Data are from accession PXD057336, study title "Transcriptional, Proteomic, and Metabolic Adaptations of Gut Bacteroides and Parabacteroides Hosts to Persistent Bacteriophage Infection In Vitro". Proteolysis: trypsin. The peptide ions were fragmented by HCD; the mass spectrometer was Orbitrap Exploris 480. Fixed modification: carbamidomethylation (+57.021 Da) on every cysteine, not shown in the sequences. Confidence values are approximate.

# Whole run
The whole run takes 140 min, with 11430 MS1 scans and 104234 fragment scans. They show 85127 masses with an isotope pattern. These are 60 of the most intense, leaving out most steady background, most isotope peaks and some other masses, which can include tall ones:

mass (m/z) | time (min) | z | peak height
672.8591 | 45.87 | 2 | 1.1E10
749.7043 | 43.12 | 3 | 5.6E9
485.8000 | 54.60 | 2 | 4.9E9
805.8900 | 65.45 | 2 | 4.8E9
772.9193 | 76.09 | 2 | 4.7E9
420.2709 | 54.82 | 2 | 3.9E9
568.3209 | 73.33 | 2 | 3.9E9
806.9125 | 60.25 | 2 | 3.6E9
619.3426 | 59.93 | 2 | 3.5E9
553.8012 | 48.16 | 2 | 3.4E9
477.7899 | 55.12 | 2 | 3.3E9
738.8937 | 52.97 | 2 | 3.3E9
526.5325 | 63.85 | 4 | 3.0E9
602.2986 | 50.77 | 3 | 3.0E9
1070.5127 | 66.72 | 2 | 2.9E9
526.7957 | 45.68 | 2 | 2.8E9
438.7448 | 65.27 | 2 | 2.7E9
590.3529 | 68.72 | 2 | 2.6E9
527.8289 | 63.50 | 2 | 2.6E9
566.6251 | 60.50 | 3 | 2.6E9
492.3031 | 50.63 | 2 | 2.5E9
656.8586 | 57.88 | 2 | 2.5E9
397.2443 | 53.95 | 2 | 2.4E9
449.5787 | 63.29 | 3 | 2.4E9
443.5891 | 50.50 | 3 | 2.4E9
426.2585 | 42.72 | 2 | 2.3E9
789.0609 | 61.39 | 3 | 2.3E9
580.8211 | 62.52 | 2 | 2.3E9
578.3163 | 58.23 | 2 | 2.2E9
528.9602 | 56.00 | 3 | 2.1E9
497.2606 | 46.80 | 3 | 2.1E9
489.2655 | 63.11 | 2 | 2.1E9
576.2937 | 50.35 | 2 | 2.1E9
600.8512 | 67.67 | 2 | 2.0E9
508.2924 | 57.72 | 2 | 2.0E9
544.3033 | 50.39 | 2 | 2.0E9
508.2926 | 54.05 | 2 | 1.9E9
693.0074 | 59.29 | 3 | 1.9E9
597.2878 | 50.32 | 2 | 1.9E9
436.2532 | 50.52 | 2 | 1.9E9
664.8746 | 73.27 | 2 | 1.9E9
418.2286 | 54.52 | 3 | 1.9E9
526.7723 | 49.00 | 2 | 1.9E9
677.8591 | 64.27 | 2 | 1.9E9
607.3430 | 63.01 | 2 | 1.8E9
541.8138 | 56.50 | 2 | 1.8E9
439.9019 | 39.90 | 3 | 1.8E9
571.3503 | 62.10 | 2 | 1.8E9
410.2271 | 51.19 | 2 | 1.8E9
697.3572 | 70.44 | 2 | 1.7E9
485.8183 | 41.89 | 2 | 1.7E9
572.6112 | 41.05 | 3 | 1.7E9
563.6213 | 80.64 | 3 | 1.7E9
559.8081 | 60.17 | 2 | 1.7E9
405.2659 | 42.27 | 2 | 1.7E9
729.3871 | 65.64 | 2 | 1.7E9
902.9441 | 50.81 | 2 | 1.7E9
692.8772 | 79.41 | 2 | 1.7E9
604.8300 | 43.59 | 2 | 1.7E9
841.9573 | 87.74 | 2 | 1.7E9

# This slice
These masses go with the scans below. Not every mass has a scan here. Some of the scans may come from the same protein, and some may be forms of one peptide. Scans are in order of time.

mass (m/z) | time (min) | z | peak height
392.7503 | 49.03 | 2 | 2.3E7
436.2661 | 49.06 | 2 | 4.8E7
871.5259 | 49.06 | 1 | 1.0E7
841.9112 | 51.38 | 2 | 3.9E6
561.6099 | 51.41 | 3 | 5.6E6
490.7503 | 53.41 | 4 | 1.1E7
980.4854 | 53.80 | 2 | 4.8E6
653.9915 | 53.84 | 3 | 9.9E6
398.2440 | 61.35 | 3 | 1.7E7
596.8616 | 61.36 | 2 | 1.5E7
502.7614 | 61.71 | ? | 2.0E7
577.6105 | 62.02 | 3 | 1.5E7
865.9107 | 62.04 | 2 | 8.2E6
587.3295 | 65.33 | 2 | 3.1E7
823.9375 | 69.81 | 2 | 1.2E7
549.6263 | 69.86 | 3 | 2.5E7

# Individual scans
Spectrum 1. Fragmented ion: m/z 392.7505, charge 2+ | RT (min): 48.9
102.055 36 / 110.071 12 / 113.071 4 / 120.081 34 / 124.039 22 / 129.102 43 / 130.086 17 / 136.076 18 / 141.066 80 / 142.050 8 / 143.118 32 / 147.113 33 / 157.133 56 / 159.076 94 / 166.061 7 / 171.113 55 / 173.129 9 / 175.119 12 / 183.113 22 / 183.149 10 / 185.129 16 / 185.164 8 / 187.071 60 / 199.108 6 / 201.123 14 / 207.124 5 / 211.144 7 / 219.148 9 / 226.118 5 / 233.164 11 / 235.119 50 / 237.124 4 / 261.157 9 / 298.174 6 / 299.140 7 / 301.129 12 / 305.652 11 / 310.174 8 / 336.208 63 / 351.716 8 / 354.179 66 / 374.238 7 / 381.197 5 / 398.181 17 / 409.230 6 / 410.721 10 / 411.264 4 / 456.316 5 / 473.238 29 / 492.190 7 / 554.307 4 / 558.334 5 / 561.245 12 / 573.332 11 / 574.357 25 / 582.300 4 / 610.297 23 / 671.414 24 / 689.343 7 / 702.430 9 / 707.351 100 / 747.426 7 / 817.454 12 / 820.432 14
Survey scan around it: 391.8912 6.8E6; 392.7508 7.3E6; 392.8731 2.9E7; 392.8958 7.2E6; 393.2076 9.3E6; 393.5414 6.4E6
Proposed sequence: LPTVLNK
Confidence in the match: highly likely, 90%
From: Uncharacterized protein (DWX27_11385, A0AAQ0RSR5, Bacteroides intestinalis)
Ions assigned: 129.102: y1-H2O, 130.086: y1-NH3, 147.113: y1, 183.149: a2, 211.144: b2, 261.157: y2, 336.208: y6++, 374.238: y3, 411.264: b4, 574.357: y5, 671.414: y6
Looks chimeric with: GEVALPHYYK/3 at m/z 392.87, with 187.071: b2, 310.174: y2, 473.238: y3, 610.297: y4, 707.351: y5, 820.432: y6

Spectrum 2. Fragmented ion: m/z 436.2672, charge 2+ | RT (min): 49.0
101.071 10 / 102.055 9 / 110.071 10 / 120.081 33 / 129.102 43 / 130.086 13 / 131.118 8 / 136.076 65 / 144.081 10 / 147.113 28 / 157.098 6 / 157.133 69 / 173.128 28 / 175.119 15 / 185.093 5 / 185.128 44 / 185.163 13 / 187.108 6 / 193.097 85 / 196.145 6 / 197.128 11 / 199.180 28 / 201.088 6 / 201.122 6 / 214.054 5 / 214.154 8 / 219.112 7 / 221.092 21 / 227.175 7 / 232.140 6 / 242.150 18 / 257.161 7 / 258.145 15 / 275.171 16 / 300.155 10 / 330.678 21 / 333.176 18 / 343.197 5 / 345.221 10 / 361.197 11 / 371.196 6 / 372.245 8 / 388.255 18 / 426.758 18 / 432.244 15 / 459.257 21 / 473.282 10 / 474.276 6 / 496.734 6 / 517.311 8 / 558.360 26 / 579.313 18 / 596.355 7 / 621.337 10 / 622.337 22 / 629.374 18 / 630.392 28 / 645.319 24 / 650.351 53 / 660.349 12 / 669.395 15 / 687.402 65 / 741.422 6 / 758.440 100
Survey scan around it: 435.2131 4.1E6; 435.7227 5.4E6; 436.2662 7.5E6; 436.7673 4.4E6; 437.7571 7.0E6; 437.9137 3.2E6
Proposed sequence: IAEGILQK
Confidence in the match: almost certain, 99%
From: Uncharacterized protein (DWX27_11385, A0AAQ0RSR5, Bacteroides intestinalis)
Ions assigned: 101.071: immonium Q, 102.055: immonium E, 129.102: y1-H2O, 130.086: y1-NH3, 147.113: y1, 157.133: a2, 185.128: b2, 257.161: y2-H2O, 258.145: y2-NH3, 275.171: y2, 300.155: EGI internal, 343.197: a4, 371.196: b4, 388.255: y3, 558.360: y5, 669.395: y6-H2O, 687.402: y6, 758.440: y7

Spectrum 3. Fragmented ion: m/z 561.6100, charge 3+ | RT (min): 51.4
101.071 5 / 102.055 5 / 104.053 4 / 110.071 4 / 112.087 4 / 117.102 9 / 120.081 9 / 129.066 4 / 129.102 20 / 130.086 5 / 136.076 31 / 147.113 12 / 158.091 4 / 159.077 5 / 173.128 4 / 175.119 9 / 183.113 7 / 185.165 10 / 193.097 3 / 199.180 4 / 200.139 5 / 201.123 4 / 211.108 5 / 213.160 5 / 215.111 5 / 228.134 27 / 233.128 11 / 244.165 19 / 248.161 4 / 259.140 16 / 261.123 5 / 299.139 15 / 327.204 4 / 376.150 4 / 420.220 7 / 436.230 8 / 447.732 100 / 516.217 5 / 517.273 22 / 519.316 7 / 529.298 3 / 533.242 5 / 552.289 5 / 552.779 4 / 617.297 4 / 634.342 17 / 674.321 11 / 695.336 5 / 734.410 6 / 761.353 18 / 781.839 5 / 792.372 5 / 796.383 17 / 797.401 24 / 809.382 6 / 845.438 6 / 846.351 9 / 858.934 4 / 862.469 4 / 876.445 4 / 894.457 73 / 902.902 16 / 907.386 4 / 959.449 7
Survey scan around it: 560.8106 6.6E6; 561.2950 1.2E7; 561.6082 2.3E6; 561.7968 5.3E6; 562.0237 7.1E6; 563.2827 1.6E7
Proposed sequence: GYKFPSELSGGEQQR
Confidence in the match: highly likely, 90%
From: ATP-binding cassette domain-containing protein (DWX27_07670, A0A3E4KNQ5, Bacteroides intestinalis)
Ions assigned: 101.071: immonium Q, 102.055: immonium E, 112.087: immonium R-NH3, 120.081: immonium F, 136.076: immonium Y, 158.091: y1-NH3, 175.119: y1, 193.097: a2, 617.297: y5, 674.321: y6, 761.353: y7, 809.382: b7
Looks chimeric with: VQVILECTEHKDSGMPGTSR/4 at m/z 561.77, with 228.134: b2, 327.204: b3, 420.220: y4, 517.273: y5, 792.372: y8

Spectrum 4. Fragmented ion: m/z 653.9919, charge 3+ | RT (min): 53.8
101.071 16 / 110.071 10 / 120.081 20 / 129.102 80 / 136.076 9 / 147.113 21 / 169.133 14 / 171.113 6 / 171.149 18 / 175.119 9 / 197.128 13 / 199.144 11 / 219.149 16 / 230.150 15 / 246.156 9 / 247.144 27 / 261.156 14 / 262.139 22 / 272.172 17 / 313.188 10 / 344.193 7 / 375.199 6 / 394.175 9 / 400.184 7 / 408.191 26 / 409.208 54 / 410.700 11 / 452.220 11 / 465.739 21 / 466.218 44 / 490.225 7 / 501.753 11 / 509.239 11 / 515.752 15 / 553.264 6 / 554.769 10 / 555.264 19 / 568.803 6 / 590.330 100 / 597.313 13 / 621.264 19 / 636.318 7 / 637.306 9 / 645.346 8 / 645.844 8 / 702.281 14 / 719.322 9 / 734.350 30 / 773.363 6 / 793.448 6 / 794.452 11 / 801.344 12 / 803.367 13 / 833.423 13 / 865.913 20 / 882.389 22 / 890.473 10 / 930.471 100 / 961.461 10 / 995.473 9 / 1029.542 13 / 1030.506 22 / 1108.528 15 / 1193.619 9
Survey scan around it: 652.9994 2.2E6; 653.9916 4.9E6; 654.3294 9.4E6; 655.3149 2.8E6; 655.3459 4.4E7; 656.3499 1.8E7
Proposed sequence: TKADYSHQVPVIMDEAR
Confidence in the match: almost certain, 99%
From: Uncharacterized protein (DWX27_11385, A0AAQ0RSR5, Bacteroides intestinalis)
Ions assigned: 101.071: immonium Q, 110.071: immonium H, 136.076: immonium Y, 175.119: y1, 230.150: b2, 246.156: y2, 375.199: y3, 465.739: y8++, 466.218: b8++, 490.225: y4, 515.752: b9++, 621.264: y5, 734.350: y6, 803.367: b7, 833.423: y7, 865.913: y15++, 930.471: y8, 1029.542: y9, 1030.506: b9

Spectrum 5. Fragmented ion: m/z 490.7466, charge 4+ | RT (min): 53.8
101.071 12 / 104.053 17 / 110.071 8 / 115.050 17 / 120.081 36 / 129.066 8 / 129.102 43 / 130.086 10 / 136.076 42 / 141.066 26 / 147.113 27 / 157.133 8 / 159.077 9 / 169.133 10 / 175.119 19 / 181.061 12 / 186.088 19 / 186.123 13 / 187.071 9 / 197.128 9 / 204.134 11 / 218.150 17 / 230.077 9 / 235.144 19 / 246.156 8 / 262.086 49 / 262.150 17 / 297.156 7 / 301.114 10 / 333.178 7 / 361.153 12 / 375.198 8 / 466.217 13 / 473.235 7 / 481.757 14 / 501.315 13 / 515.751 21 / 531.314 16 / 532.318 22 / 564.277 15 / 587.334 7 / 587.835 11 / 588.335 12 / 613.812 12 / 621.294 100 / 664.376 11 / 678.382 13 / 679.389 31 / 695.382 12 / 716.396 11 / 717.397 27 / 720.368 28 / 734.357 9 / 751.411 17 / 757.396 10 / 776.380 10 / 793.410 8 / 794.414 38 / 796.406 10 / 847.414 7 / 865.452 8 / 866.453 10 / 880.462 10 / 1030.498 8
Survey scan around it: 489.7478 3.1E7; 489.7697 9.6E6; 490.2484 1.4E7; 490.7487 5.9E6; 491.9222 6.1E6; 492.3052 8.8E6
The same neutral mass as scan 4, at another charge and at about the same time. Shared peaks include scan 4's b8++, b9, b9++, y1, y2, y3 and y6.
Proposed sequence: TKADYSHQVPVIMDEAR
Confidence in the match: highly likely, 90%
From: Uncharacterized protein (DWX27_11385, A0AAQ0RSR5, Bacteroides intestinalis)
Ions assigned: 101.071: immonium Q, 104.053: immonium M, 110.071: immonium H, 136.076: immonium Y, 175.119: y1, 246.156: y2, 375.198: y3, 466.217: b8++, 515.751: b9++, 564.277: b10++, 613.812: b11++, 734.357: y6, 1030.498: b9
Looks chimeric with: GGADFAEIAK/2 at m/z 489.75, with 115.050: b2, 147.113: y1, 186.088: b3, 218.150: y2, 301.114: b4, 531.314: y5, 678.382: y6, 793.410: y7

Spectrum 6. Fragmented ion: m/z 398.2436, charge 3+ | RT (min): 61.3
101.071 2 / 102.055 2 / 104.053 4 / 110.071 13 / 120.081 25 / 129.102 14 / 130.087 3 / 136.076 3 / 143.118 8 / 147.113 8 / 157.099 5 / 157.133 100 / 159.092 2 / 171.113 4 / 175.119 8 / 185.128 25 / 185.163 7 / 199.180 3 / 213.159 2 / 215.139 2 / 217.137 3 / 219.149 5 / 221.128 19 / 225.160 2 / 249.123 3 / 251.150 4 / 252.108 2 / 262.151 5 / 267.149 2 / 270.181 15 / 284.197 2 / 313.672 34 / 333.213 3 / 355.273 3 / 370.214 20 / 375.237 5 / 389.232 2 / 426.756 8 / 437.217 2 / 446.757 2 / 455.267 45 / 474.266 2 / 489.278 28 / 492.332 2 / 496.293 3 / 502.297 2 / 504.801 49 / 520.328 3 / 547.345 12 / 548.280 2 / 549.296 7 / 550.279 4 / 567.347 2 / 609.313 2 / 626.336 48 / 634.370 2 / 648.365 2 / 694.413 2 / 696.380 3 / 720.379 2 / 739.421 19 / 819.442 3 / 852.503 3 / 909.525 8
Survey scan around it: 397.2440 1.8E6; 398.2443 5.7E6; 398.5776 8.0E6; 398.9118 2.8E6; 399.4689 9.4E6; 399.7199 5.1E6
Proposed sequence: AIVGLLHNISR
Confidence in the match: almost certain, 99%
From: ATP-binding cassette domain-containing protein (DWX27_07670, A0A3E4KNQ5, Bacteroides intestinalis)
Ions assigned: 110.071: immonium H, 129.102: VG-CO internal, 143.118: GL-CO internal, 157.099: VG internal, 157.133: a2, 171.113: GL internal, 175.119: y1, 185.128: b2, 185.163: IV-CO internal, 213.159: IV internal, 251.150: LH internal, 252.108: HN internal, 262.151: y2, 270.181: IVG internal, 284.197: b3, 313.672: y5++, 370.214: y6++, 375.237: y3, 426.756: y7++, 446.757: y8-NH3++, 455.267: y8++, 489.278: y4, 496.293: y9-NH3++, 504.801: y9++, 609.313: y5-NH3, 626.336: y5, 739.421: y6, 852.503: y7, 909.525: y8

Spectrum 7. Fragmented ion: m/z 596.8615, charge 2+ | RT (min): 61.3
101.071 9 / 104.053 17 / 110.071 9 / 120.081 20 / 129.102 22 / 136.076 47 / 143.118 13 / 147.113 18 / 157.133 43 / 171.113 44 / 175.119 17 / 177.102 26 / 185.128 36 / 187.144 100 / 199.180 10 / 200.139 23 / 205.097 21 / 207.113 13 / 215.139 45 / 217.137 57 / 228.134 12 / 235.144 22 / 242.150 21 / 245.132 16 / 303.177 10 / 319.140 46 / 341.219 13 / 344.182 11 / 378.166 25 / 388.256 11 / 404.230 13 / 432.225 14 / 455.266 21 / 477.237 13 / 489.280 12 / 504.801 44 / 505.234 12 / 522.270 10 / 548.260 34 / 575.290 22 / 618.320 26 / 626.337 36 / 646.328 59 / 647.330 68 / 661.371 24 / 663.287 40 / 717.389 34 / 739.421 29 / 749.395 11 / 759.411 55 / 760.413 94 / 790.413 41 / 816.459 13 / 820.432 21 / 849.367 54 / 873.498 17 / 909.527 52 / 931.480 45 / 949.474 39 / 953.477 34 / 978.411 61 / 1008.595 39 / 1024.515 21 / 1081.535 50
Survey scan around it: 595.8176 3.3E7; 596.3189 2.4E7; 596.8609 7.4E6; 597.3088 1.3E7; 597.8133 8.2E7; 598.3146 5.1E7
Same neutral mass as scan 6, at another charge and at about the same time. The peaks in common include scan 6's b2, y1, y4, y5, y6, y8, y8++ and y9++.
Proposed sequence: AIVGLLHNISR
Confidence in the match: almost certain, 99%
From: ATP-binding cassette domain-containing protein (DWX27_07670, A0A3E4KNQ5, Bacteroides intestinalis)
Ions assigned: 110.071: immonium H, 157.133: a2, 175.119: y1, 185.128: b2, 341.219: b4, 455.266: y8++, 489.280: y4, 504.801: y9++, 626.337: y5, 739.421: y6, 909.527: y8, 1008.595: y9
Looks chimeric with: LGAYECILQK/2 at m/z 597.81, with 147.113: y1, 171.113: b2, 242.150: b3, 388.256: y3, 661.371: y5, 790.413: y6, 953.477: y7, 1024.515: y8, 1081.535: y9

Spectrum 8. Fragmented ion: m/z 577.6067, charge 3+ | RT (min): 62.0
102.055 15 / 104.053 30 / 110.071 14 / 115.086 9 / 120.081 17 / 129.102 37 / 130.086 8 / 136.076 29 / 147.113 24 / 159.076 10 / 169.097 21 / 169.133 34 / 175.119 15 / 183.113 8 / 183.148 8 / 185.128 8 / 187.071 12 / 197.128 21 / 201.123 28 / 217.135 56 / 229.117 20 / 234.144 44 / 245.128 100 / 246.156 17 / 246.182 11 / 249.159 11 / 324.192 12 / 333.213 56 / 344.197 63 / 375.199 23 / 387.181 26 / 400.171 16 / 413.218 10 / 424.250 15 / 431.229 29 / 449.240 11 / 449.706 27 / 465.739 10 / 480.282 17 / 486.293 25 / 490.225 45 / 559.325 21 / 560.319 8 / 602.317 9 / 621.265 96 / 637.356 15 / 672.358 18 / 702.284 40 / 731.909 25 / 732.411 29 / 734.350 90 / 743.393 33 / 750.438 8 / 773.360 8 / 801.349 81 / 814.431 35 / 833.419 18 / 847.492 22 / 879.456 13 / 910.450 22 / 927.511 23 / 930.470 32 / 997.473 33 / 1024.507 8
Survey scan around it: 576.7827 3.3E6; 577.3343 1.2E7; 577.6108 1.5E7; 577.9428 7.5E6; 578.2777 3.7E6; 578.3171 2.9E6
Against scan 4, this peptide measures about 229.16 Da lighter. The peaks in common include scan 4's y2, y3, y4, y5, y6, y7, y8 and y8++. Shifted by that mass: scan 4's b9 to 801.349 (b7 here).
Proposed sequence: ADYSHQVPVIMDEAR
Confidence in the match: highly likely, 90%
From: Uncharacterized protein (DWX27_11385, A0AAQ0RSR5, Bacteroides intestinalis)
Ions assigned: 102.055: immonium E, 104.053: immonium M, 110.071: immonium H, 136.076: immonium Y, 159.076: a2, 175.119: y1, 187.071: b2, 246.156: y2, 344.197: VIM internal, 375.199: y3, 449.706: b8++, 465.739: y8++, 490.225: y4, 621.265: y5, 702.284: b6, 734.350: y6, 773.360: a7, 801.349: b7, 833.419: y7, 930.470: y8, 997.473: b9
Looks chimeric with: EVLAAADPELK/2 at m/z 578.32, with 147.113: y1, 229.117: b2, 486.293: y4, 672.358: y6, 743.393: y7, 814.431: y8, 927.511: y9

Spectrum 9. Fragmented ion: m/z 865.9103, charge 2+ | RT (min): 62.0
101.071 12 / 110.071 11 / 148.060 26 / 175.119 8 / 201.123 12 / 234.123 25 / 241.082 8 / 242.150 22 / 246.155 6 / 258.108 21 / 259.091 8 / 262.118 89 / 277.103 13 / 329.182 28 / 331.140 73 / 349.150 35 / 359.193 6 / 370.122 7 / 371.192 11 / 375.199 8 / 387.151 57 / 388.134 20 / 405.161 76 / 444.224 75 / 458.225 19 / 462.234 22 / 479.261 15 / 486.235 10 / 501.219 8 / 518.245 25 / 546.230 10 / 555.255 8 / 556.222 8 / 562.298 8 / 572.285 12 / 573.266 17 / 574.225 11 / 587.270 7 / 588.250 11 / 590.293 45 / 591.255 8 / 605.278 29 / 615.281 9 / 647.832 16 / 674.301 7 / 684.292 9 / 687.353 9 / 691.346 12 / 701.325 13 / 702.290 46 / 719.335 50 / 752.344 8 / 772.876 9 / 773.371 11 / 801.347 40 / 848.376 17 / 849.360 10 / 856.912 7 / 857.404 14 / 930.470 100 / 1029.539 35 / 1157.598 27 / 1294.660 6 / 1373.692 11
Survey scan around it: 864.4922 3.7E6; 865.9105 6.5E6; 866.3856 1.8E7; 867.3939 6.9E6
The same neutral mass as scan 8, at another charge and at about the same time. Shared peaks include scan 8's b6, b7, y1, y2, y3 and y8.
Proposed sequence: ADYSHQVPVIMDEAR
Confidence in the match: almost certain, 99%
From: Uncharacterized protein (DWX27_11385, A0AAQ0RSR5, Bacteroides intestinalis)
Ions assigned: 101.071: immonium Q, 110.071: immonium H, 175.119: y1, 246.155: y2, 375.199: y3, 546.230: a5, 574.225: b5, 647.832: y11++, 691.346: y12++, 702.290: b6, 772.876: y13++, 773.371: y13++ 13C, 801.347: b7, 856.912: p-H2O++, 857.404: p-NH3++, 930.470: y8, 1029.539: y9, 1157.598: y10, 1294.660: y11

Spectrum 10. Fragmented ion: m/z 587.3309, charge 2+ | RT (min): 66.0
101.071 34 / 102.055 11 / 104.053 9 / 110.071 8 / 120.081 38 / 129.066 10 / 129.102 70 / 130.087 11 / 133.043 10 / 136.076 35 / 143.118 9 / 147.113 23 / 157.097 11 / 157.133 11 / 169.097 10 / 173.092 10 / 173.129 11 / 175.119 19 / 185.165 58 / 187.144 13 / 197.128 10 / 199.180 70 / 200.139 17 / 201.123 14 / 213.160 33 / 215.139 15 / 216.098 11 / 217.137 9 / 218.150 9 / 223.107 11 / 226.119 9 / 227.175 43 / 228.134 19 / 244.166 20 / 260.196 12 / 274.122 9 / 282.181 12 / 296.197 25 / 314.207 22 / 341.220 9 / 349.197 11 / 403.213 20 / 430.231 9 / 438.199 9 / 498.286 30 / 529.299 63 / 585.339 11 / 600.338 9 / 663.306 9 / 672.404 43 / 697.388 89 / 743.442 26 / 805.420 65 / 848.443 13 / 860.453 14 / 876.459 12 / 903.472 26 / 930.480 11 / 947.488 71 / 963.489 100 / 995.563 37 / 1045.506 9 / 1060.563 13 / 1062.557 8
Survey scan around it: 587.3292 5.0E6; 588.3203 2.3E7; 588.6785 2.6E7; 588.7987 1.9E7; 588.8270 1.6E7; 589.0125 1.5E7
Proposed sequence: ILSYPAPGDLK
Confidence in the match: almost certain, 99%
From: Uncharacterized protein (DWX27_11385, A0AAQ0RSR5, Bacteroides intestinalis)
Ions assigned: 129.102: y1-H2O, 130.087: y1-NH3, 136.076: immonium Y, 147.113: y1, 199.180: a2, 226.119: APG internal, 227.175: b2, 260.196: y2, 296.197: b3-H2O, 314.207: b3, 349.197: y7++, 438.199: PAPGD internal, 529.299: y5, 600.338: y6, 697.388: y7, 860.453: y8, 947.488: y9, 1060.563: y10
Looks chimeric with: IVSAPSEGLFR/2 at m/z 588.32, with 175.119: y1, 213.160: b2, 805.420: y7, 876.459: y8, 963.489: y9, 1062.557: y10

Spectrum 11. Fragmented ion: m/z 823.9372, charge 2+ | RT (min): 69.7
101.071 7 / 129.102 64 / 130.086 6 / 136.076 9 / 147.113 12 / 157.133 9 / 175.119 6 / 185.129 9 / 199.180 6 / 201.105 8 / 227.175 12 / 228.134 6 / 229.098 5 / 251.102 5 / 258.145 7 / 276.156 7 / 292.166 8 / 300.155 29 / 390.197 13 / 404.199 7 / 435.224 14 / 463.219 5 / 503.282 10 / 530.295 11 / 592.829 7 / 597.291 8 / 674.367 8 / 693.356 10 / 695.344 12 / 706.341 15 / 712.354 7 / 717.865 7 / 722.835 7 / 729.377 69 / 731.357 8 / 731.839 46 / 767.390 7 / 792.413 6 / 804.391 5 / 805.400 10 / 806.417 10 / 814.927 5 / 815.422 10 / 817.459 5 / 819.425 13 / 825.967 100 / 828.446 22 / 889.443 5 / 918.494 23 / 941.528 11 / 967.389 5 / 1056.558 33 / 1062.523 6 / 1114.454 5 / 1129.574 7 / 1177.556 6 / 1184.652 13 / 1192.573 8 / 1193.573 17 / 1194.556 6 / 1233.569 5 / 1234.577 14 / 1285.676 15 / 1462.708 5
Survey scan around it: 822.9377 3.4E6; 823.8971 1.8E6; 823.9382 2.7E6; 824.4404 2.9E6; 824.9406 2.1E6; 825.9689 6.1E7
Proposed sequence: LADYKDIVPELNEK
Confidence in the match: almost certain, 99%
From: Uncharacterized protein (DWX27_11385, A0AAQ0RSR5, Bacteroides intestinalis)
Ions assigned: 129.102: y1-H2O, 130.086: y1-NH3, 136.076: immonium Y, 147.113: y1, 157.133: a2, 185.129: b2, 228.134: LN internal, 258.145: y2-H2O, 276.156: y2, 292.166: YK internal, 300.155: b3, 390.197: y3, 435.224: a4, 463.219: b4, 503.282: y4, 592.829: y10++, 674.367: y11++, 706.341: b6, 712.354: y6-NH3, 729.377: y6, 767.390: y13++, 814.927: p-H2O++, 815.422: p-NH3++, 819.425: b7, 828.446: y7, 918.494: b8, 941.528: y8, 1056.558: y9, 1184.652: y10

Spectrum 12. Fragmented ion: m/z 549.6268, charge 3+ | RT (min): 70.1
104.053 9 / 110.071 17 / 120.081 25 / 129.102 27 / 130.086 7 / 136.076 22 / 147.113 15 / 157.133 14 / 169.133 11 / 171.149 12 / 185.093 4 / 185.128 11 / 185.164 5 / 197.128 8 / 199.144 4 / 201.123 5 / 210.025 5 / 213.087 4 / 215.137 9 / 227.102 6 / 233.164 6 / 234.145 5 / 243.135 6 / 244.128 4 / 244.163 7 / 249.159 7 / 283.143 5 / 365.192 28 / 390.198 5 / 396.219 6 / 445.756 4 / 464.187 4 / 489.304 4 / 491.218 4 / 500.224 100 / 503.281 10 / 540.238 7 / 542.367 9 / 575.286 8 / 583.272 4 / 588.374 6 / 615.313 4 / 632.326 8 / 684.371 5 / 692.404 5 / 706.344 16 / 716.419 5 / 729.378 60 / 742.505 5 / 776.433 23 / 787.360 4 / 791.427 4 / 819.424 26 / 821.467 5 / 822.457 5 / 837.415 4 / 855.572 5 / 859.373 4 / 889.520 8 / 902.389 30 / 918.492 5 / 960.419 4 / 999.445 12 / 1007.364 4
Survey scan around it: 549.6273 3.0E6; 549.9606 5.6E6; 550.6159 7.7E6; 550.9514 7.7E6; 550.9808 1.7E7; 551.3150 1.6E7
Same neutral mass as scan 11, at another charge and at about the same time. The peaks in common include that scan's b2, b6, b7, b8, y1, y3, y4 and y6.
Proposed sequence: LADYKDIVPELNEK
Confidence in the match: almost certain, 99%
From: Uncharacterized protein (DWX27_11385, A0AAQ0RSR5, Bacteroides intestinalis)
Ions assigned: 129.102: y1-H2O, 130.086: y1-NH3, 136.076: immonium Y, 147.113: y1, 157.133: a2, 185.128: b2, 365.192: y6++, 390.198: y3, 503.281: y4, 583.272: PELNE internal, 632.326: y5, 706.344: b6, 729.378: y6, 791.427: a7, 819.424: b7, 918.492: b8

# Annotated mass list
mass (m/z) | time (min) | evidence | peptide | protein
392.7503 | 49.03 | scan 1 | LPTVLNK | Uncharacterized protein (A0AAQ0RSR5)
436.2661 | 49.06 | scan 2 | IAEGILQK | Uncharacterized protein (A0AAQ0RSR5)
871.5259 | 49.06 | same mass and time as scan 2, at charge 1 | IAEGILQK | Uncharacterized protein (A0AAQ0RSR5)
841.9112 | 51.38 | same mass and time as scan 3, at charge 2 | GYKFPSELSGGEQQR | ATP-binding cassette domain-containing protein (A0A3E4KNQ5)
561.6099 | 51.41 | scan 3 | GYKFPSELSGGEQQR | ATP-binding cassette domain-containing protein (A0A3E4KNQ5)
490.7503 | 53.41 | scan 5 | TKADYSHQVPVIMDEAR | Uncharacterized protein (A0AAQ0RSR5)
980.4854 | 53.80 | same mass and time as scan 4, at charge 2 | TKADYSHQVPVIMDEAR | Uncharacterized protein (A0AAQ0RSR5)
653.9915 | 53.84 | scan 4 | TKADYSHQVPVIMDEAR | Uncharacterized protein (A0AAQ0RSR5)
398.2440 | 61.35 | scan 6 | AIVGLLHNISR | ATP-binding cassette domain-containing protein (A0A3E4KNQ5)
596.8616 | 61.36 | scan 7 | AIVGLLHNISR | ATP-binding cassette domain-containing protein (A0A3E4KNQ5)
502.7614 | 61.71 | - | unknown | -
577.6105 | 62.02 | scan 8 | ADYSHQVPVIMDEAR | Uncharacterized protein (A0AAQ0RSR5)
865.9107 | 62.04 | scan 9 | ADYSHQVPVIMDEAR | Uncharacterized protein (A0AAQ0RSR5)
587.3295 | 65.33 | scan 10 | ILSYPAPGDLK | Uncharacterized protein (A0AAQ0RSR5)
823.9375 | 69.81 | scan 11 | LADYKDIVPELNEK | Uncharacterized protein (A0AAQ0RSR5)
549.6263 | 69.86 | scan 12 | LADYKDIVPELNEK | Uncharacterized protein (A0AAQ0RSR5)

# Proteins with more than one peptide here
- Scans 1, 2, 4, 5, 8, 9, 10, 11 and 12: 6 peptides of Uncharacterized protein (DWX27_11385, A0AAQ0RSR5, Bacteroides intestinalis). These scans cover residues 63-79, 82-92, 99-105 and 159-180 of its 180 residues.
- Scans 3, 6 and 7: 2 peptides of ATP-binding cassette domain-containing protein (DWX27_07670, A0A3E4KNQ5, Bacteroides intestinalis). These scans cover residues 135-149 and 179-189 of its 241 residues.